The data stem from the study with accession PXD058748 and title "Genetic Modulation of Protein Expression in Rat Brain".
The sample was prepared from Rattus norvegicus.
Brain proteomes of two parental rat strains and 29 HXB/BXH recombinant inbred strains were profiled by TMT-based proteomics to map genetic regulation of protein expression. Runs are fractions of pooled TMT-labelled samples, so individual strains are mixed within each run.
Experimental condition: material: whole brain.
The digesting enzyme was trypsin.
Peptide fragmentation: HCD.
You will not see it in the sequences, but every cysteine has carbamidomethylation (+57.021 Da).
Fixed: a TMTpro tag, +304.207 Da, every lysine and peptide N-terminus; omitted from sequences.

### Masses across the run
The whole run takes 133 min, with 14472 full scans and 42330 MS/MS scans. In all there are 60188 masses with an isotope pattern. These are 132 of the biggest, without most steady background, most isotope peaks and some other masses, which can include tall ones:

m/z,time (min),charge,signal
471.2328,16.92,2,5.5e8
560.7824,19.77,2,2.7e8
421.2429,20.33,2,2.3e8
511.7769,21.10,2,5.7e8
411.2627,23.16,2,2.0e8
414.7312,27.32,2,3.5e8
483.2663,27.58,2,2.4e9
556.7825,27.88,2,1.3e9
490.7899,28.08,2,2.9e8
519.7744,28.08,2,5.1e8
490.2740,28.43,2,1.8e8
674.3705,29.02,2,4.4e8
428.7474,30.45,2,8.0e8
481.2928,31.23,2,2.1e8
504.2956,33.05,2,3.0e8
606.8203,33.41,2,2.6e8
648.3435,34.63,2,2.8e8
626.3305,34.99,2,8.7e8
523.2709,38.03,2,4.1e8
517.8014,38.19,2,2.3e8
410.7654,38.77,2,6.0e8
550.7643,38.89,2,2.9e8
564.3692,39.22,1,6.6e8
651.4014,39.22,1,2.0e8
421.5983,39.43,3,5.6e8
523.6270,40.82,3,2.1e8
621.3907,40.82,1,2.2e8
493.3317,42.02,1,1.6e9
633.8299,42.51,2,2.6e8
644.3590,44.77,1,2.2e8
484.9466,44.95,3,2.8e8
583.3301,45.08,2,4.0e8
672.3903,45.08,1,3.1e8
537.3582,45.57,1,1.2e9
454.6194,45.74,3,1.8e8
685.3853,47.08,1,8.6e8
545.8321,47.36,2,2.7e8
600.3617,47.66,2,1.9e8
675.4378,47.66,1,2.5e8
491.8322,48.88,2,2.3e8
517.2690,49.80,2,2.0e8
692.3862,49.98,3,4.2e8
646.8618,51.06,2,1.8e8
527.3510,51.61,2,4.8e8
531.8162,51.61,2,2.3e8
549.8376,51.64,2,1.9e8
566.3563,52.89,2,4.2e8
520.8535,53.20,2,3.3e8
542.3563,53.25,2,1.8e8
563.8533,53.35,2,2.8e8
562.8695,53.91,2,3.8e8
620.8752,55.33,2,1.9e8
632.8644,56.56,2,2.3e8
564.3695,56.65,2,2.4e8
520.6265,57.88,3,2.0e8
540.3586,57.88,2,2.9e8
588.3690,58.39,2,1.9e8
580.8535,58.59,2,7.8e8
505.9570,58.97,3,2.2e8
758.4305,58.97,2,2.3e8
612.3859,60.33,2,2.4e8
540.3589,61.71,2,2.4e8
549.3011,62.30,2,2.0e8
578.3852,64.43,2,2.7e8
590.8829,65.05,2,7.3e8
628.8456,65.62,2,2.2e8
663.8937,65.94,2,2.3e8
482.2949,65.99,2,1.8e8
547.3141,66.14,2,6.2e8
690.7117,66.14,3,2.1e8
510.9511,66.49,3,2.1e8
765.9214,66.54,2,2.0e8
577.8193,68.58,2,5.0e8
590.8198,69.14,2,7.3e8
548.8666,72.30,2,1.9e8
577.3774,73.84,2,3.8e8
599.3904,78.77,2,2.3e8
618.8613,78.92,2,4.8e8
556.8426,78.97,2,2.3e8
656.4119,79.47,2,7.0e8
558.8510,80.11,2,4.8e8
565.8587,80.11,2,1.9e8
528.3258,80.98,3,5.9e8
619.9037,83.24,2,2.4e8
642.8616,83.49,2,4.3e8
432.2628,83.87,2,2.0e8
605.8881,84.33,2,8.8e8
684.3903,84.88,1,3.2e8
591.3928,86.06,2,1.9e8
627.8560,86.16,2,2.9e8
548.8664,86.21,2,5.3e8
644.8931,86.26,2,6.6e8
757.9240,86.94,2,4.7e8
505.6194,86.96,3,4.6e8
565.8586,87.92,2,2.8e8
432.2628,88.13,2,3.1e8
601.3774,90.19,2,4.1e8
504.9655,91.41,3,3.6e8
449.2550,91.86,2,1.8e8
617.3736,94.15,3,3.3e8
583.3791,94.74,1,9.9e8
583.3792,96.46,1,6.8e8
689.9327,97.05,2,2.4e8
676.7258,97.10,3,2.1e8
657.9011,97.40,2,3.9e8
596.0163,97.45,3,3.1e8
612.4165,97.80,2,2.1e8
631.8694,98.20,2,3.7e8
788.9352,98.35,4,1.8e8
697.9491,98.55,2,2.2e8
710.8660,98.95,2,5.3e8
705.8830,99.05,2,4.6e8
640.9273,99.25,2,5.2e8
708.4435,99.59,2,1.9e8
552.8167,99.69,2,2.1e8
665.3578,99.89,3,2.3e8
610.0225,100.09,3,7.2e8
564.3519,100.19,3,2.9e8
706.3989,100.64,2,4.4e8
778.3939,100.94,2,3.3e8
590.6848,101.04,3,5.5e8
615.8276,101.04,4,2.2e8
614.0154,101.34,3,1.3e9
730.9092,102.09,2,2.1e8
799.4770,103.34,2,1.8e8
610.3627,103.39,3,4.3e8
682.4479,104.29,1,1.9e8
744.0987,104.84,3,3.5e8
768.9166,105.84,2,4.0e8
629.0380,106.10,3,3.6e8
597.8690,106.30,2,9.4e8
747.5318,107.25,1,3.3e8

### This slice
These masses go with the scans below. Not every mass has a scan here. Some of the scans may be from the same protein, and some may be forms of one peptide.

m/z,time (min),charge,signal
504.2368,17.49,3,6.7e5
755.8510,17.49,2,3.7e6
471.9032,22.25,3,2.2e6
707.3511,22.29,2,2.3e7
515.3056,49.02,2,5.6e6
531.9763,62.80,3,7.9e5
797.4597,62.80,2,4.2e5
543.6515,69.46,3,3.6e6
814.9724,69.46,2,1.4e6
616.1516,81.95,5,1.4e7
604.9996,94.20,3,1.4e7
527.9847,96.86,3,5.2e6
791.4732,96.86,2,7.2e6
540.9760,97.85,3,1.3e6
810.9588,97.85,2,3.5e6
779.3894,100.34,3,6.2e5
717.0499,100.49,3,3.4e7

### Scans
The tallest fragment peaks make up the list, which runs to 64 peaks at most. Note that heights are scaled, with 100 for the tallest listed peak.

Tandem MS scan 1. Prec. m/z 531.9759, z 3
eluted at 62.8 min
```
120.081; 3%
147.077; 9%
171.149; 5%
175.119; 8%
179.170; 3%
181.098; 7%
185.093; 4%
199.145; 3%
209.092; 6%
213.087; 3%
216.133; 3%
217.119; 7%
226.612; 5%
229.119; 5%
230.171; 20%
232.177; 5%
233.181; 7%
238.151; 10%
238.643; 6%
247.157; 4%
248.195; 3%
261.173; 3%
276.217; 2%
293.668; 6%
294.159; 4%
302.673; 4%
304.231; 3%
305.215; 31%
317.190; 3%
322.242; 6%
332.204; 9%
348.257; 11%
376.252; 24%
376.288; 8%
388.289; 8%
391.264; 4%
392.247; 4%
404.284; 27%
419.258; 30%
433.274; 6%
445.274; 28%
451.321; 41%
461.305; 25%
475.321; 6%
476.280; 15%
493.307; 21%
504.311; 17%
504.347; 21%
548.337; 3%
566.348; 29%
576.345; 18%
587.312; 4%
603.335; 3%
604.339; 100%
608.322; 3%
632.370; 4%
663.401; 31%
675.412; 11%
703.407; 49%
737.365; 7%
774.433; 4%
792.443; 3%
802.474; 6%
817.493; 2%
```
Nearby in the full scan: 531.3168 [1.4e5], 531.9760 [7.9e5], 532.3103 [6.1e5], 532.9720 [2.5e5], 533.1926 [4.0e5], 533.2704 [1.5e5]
Annotation: 171.149 internal VV-CO, 185.093 internal PD-CO, 199.145 internal VV, 213.087 internal PD, 229.119 internal VE, 305.215 tag ion, 332.204 y3++, 391.264 a1, 419.258 b1, 451.321 y1, 476.280 b2, 548.337 y2-H2O, 566.348 y2, 576.345 a3, 587.312 b3-NH3, 604.339 b3, 663.401 y3, 675.412 a4, 703.407 b4, 774.433 y4-H2O, 792.443 y4, 802.474 b5
Peptide call: NGQVVEPDK - 99%

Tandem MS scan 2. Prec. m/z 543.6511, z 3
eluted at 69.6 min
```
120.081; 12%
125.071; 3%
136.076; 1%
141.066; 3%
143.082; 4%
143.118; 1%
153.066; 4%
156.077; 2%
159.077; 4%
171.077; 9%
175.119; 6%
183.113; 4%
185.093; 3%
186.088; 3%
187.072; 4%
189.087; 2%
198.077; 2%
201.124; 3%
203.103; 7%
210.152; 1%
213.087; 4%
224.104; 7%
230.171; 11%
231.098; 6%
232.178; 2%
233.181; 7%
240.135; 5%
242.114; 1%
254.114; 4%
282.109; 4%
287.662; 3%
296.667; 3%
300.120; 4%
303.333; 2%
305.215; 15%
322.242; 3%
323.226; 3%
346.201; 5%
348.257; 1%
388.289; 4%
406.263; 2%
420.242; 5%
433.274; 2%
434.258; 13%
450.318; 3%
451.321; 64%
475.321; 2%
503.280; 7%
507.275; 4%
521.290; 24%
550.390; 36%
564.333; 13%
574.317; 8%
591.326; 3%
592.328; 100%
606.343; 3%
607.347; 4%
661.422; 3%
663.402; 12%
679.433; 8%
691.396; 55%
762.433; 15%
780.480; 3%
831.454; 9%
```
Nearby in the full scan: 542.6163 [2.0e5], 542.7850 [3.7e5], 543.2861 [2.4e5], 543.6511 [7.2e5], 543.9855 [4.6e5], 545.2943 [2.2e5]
Annotation: 141.066 internal SA-H2O, 159.077 internal SA, 171.077 internal ST-H2O, 189.087 internal ST, 203.103 internal TE-CO, 213.087 internal TE-H2O, 231.098 internal TE, 305.215 tag ion, 406.263 a1, 434.258 b1, 451.321 y1, 503.280 b2-H2O, 521.290 b2, 550.390 y2, 564.333 a3, 574.317 b3-H2O, 592.328 b3, 661.422 y3-H2O, 663.402 a4, 679.433 y3, 691.396 b4, 762.433 b5, 780.480 y4, 831.454 b6-H2O
Peptide call: ESAVASTEVK - 99%

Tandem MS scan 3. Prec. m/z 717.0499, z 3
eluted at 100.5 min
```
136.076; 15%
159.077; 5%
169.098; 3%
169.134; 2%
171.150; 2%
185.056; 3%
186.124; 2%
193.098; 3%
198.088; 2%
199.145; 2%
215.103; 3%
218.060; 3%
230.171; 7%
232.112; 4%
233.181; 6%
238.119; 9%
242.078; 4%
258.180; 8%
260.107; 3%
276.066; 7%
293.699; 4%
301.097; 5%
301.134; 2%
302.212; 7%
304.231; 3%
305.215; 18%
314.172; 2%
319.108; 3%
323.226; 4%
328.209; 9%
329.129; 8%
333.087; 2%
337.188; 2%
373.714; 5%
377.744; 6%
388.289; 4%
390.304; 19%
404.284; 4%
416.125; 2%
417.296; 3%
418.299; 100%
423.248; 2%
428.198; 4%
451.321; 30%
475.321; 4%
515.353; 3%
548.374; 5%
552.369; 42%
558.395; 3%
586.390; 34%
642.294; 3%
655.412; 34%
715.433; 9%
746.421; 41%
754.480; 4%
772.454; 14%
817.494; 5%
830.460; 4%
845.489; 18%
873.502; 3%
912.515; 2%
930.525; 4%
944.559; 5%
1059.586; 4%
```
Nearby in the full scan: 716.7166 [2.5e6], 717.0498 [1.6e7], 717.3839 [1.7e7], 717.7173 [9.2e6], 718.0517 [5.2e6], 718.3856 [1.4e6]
Annotation: 136.076 imm. Y, 159.077 internal GT, 169.098 internal PA, 171.150 internal VV-CO, 199.145 internal VV, 215.103 internal VD, 218.060 internal CG, 232.112 internal CV-CO, 260.107 internal CV, 276.066 internal DC, 301.097 internal CGT-H2O, 305.215 tag ion, 314.172 internal VVD, 319.108 internal CGT, 329.129 internal PAC, 333.087 internal DCG, 390.304 a1, 418.299 b1, 428.198 internal PACV, 451.321 y1, 515.353 b2, 552.369 y2, 558.395 a3, 586.390 b3, 642.294 internal PACVVD, 715.433 y3, 746.421 b4, 772.454 y4, 817.494 a5, 845.489 b5, 873.502 y5, 912.515 y6-H2O, 930.525 y6, 944.559 b6, 1059.586 b7
Peptide call: LPACVVDCGTGYTK - 99%

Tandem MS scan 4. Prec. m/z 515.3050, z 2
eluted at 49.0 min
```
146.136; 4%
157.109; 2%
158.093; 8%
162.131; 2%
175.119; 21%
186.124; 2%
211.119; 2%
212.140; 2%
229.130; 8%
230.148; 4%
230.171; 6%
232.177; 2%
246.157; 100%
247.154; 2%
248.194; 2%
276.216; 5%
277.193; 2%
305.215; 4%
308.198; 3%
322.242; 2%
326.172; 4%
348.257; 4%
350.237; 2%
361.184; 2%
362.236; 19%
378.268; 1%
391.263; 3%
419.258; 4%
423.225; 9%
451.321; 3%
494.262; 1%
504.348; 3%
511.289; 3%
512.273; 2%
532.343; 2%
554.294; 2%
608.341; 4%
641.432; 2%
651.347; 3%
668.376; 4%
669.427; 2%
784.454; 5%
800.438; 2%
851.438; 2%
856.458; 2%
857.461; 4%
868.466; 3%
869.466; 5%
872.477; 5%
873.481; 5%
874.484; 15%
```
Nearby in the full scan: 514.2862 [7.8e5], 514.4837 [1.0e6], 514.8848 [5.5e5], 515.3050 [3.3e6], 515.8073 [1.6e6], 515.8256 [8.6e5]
Annotation: 157.109 y1-H2O, 158.093 y1-NH3, 175.119 y1, 229.130 y2-NH3, 246.157 y2, 305.215 tag ion, 308.198 internal PPL, 326.172 internal PLD, 361.184 y3, 362.236 b1, 423.225 internal PPLD, 494.262 internal PPLDA, 554.294 y5-NH3, 641.432 a4, 651.347 y6-NH3, 668.376 y6, 669.427 b4, 784.454 b5
Peptide call: GPPLDAR - 55%

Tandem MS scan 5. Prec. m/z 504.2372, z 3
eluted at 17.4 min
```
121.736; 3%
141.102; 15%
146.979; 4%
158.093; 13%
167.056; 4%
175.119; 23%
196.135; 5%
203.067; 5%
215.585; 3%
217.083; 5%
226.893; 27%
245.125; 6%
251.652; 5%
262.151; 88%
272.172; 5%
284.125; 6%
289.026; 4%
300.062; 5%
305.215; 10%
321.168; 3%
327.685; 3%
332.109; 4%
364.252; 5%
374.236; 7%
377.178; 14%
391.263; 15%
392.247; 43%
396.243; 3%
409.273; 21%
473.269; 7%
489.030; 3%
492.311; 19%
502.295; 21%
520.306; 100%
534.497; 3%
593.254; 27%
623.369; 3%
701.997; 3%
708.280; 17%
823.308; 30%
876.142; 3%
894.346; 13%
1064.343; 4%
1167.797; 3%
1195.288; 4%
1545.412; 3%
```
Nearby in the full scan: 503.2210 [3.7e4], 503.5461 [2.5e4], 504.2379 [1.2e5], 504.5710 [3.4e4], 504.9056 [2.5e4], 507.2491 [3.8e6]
Annotation: 158.093 y1-NH3, 175.119 y1, 203.067 internal DS, 217.083 internal SE, 245.125 y2-NH3, 262.151 y2, 284.125 internal PAD, 305.215 tag ion, 332.109 internal DSE, 364.252 a1, 377.178 y3, 392.247 b1, 492.311 a2, 502.295 b2-H2O, 520.306 b2, 593.254 y5, 708.280 y6, 823.308 y7, 894.346 y8
Peptide call: SQPADDSEDSR - 99%

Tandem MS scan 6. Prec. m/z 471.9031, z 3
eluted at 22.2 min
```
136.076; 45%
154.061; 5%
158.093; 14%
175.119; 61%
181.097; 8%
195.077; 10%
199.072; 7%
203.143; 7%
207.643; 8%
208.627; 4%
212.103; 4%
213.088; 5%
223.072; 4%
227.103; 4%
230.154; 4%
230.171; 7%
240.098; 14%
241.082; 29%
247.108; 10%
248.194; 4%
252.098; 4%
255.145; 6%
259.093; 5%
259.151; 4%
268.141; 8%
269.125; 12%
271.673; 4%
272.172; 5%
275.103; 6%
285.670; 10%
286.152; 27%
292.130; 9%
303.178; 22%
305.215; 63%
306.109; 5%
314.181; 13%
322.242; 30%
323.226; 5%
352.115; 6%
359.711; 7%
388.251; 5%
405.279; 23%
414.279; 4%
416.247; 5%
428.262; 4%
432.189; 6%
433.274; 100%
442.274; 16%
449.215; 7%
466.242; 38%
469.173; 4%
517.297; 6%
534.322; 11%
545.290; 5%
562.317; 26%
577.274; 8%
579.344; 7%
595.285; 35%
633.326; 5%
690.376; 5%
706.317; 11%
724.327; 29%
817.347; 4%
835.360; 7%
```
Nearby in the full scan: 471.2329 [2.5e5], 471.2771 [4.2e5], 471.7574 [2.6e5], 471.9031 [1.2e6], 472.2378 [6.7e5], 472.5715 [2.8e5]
Annotation: 136.076 imm. Y, 158.093 y1-NH3, 175.119 y1, 241.082 internal EE-H2O, 259.093 internal EE, 286.152 y2-NH3, 292.130 internal YQ, 303.178 y2, 305.215 tag ion, 405.279 a1, 433.274 b1, 449.215 y3-NH3, 466.242 y3, 534.322 a2, 545.290 b2-NH3, 562.317 b2, 577.274 y4-H2O, 595.285 y4, 690.376 b3, 706.317 y5-H2O, 724.327 y5, 835.360 y6-NH3
Peptide call: QEQEEYQR - 99%

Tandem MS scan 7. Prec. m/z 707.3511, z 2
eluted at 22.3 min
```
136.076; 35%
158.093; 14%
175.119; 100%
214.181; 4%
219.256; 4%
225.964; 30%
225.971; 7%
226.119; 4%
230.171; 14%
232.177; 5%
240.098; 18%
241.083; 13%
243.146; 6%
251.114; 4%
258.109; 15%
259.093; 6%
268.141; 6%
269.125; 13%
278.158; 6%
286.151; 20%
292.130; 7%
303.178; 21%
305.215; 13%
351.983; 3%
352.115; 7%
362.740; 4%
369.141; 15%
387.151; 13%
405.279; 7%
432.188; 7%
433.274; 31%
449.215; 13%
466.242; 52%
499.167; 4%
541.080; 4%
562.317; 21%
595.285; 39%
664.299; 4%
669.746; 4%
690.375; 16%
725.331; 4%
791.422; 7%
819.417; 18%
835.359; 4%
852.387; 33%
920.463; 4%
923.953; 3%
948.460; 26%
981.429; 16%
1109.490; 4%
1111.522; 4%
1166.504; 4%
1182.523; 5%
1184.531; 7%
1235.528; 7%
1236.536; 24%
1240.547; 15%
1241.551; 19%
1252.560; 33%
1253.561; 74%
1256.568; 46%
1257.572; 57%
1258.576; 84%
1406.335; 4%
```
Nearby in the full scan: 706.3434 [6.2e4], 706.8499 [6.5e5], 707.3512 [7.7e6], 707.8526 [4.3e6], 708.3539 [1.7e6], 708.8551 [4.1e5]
Same neutral mass as scan 6, in a different charge state and at about the same time. Recurring here: scan 6's b1, b2, b3, y1, y2, y3 and y4.
Annotation: 136.076 imm. Y, 158.093 y1-NH3, 175.119 y1, 240.098 internal EQ-H2O, 241.083 internal EE-H2O, 258.109 internal EQ, 259.093 internal EE, 286.151 y2-NH3, 292.130 internal YQ, 303.178 y2, 305.215 tag ion, 369.141 internal EQE-H2O, 387.151 internal EQE, 405.279 a1, 433.274 b1, 449.215 y3-NH3, 466.242 y3, 562.317 b2, 595.285 y4, 690.375 b3, 791.422 a4, 819.417 b4, 835.359 y6-NH3, 852.387 y6, 920.463 a5, 948.460 b5, 981.429 y7, 1111.522 b6
Peptide call: QEQEEYQR - 99%

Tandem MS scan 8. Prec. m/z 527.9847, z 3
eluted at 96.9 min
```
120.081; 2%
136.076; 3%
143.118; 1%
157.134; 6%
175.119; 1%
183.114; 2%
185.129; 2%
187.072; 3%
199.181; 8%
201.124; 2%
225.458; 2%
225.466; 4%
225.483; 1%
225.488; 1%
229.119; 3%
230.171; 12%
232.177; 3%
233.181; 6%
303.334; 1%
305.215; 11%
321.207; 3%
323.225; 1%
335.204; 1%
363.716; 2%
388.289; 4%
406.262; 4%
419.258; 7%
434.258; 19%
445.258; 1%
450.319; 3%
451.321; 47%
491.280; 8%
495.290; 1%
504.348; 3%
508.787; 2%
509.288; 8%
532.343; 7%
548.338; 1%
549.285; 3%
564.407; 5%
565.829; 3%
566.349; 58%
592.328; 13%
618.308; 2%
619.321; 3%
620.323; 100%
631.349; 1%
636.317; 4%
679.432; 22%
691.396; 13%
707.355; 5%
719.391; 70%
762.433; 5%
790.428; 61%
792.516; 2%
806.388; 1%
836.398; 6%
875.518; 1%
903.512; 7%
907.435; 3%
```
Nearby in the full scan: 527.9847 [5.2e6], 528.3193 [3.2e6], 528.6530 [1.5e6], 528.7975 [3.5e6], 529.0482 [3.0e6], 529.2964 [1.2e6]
Annotation: 157.134 internal AI-CO, 185.129 internal AI, 187.072 internal GE, 201.124 internal EV-CO, 229.119 internal EV, 305.215 tag ion, 406.262 a1, 434.258 b1, 451.321 y1, 491.280 b2, 548.338 y2-H2O, 566.349 y2, 592.328 a3, 620.323 b3, 679.432 y3, 691.396 a4, 719.391 b4, 762.433 a5, 790.428 b5, 792.516 y4, 875.518 a6, 903.512 b6
Peptide call: EGEVAIIDK - 99%

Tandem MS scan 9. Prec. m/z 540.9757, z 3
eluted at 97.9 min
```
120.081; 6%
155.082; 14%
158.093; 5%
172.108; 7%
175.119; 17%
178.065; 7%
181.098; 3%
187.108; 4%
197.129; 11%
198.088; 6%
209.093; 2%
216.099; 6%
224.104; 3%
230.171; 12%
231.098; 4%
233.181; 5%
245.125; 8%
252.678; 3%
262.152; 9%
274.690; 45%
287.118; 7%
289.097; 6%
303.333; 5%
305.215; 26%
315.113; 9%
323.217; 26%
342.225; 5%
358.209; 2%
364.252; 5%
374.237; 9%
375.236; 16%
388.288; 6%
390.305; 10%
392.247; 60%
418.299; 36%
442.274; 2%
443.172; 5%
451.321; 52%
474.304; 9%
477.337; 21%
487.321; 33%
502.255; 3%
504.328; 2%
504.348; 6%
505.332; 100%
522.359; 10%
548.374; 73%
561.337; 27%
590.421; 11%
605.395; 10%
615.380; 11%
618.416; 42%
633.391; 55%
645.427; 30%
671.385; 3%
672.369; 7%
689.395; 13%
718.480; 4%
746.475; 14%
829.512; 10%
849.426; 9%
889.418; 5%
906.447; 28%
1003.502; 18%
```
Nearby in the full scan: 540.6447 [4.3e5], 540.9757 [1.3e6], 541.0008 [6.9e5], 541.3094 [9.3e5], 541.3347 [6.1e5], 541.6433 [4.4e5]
Annotation: 155.082 internal PG, 158.093 y1-NH3, 175.119 y1, 187.108 internal SV, 198.088 internal QS-H2O, 216.099 internal QS, 245.125 y2-NH3, 262.152 y2, 289.097 internal CQ, 305.215 tag ion, 315.113 internal PGC, 358.209 y3-NH3, 364.252 a1, 375.236 y3, 392.247 b1, 443.172 internal PGCQ, 474.304 y4, 477.337 a2, 487.321 b2-H2O, 502.255 y9++, 505.332 b2, 561.337 y5, 590.421 a3, 618.416 b3, 671.385 y6-H2O, 672.369 y6-NH3, 689.395 y6, 849.426 y7, 889.418 y8-NH3, 906.447 y8, 1003.502 y9
Peptide call: SLLPGCQSVISR - 99%

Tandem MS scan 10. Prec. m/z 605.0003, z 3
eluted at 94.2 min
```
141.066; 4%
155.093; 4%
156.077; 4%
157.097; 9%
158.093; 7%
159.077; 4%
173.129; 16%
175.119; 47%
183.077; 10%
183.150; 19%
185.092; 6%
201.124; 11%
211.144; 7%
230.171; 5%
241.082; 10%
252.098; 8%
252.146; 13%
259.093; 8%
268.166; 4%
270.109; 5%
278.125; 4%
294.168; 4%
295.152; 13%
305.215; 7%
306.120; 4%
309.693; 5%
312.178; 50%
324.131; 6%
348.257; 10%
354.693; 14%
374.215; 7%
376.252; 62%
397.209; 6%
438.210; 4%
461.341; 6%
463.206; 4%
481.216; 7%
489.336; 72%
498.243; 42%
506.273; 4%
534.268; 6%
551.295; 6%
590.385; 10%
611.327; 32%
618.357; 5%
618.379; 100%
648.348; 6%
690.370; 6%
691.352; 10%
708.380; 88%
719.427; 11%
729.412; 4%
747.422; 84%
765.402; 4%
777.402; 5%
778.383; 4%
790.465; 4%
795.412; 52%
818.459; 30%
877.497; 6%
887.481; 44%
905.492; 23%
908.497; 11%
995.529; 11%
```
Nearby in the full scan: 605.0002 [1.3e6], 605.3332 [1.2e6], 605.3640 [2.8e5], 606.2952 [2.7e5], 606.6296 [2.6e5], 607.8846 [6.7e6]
Annotation: 141.066 internal AS-H2O, 157.097 internal SP-CO, 158.093 y1-NH3, 159.077 internal AS, 173.129 internal SL-CO, 175.119 y1, 183.150 internal PL-CO, 185.092 internal SP, 201.124 internal SL, 211.144 internal PL, 241.082 internal EE-H2O, 259.093 internal EE, 268.166 internal PLG, 294.168 y2-H2O, 295.152 y2-NH3, 305.215 tag ion, 306.120 internal GEH-H2O, 312.178 y2, 324.131 internal GEH, 348.257 a1, 354.693 y6++, 376.252 b1, 397.209 internal PLGE, 461.341 a2, 481.216 y4-NH3, 489.336 b2, 498.243 y4, 534.268 internal PLGEH, 590.385 a3, 611.327 y5, 618.379 b3, 690.370 y6-H2O, 691.352 y6-NH3, 708.380 y6, 719.427 a4, 729.412 b4-H2O, 747.422 b4, 777.402 y7-H2O, 778.383 y7-NH3, 790.465 a5, 795.412 y7, 818.459 b5, 877.497 a6, 887.481 b6-H2O, 905.492 b6, 908.497 y8, 995.529 y9
Peptide call: ALEEASLSPLGEHR - 99%

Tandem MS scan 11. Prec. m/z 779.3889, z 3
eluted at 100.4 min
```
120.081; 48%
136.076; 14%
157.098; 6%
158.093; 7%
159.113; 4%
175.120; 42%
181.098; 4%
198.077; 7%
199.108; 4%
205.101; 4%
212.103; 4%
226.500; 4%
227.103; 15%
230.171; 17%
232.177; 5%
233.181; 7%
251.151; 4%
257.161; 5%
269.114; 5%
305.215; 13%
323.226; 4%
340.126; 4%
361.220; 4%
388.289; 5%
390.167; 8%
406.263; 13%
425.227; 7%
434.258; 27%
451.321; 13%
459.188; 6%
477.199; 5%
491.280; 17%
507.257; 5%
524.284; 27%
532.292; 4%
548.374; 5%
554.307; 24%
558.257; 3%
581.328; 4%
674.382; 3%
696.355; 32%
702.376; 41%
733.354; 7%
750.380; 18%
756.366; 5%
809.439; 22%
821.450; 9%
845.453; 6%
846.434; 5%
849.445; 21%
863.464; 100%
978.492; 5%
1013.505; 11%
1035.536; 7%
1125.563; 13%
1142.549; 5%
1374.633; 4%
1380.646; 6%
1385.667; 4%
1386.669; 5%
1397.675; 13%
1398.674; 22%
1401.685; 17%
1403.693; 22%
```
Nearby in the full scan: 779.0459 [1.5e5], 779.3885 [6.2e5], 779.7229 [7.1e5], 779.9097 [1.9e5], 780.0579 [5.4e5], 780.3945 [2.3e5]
Annotation: 120.081 imm. F, 158.093 y1-NH3, 175.120 y1, 305.215 tag ion, 340.126 internal SDH, 406.263 a1, 434.258 b1, 491.280 b2, 507.257 y9++, 554.307 y4, 674.382 a4, 702.376 b4, 756.366 y6, 821.450 a5, 849.445 b5, 1013.505 y9, 1142.549 y10, 1374.633 y12
Peptide call: EGPNFITMEGTVSDHIER - 99%

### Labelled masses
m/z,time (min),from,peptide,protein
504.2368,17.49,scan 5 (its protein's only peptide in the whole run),SQPADDSEDSR,Ahi1 (rests on one peptide)
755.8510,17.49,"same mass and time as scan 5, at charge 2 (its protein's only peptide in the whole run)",SQPADDSEDSR,Ahi1 (rests on one peptide)
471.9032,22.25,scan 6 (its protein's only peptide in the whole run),QEQEEYQR,Myo1d (rests on one peptide)
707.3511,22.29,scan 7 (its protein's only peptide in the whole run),QEQEEYQR,Myo1d (rests on one peptide)
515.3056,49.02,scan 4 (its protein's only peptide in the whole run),GPPLDAR (uncertain),"Cstf2, if the peptide is right (rests on one peptide)"
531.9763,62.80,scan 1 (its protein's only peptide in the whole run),NGQVVEPDK,Zc3h7b (rests on one peptide)
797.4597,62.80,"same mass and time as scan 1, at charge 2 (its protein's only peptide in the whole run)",NGQVVEPDK,Zc3h7b (rests on one peptide)
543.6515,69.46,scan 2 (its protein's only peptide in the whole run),ESAVASTEVK,Hdac4 (rests on one peptide)
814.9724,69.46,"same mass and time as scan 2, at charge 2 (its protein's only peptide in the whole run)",ESAVASTEVK,Hdac4 (rests on one peptide)
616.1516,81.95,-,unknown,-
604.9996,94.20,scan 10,ALEEASLSPLGEHR,Cnksr2
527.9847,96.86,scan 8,EGEVAIIDK,Cnksr2
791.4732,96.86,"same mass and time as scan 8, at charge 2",EGEVAIIDK,Cnksr2
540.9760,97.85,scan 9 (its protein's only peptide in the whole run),SLLPGCQSVISR,Ethe1 (rests on one peptide)
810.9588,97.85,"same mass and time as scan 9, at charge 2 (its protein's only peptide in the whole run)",SLLPGCQSVISR,Ethe1 (rests on one peptide)
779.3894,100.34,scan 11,EGPNFITMEGTVSDHIER,Phkb
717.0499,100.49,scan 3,LPACVVDCGTGYTK,Actr3

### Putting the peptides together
- Scans 8 and 10: 2 peptides of Connector enhancer of kinase suppressor of ras 2 (Cnksr2, Q9Z1T4). These scans cover residues 913-926 and 964-972 of its 1032 residues.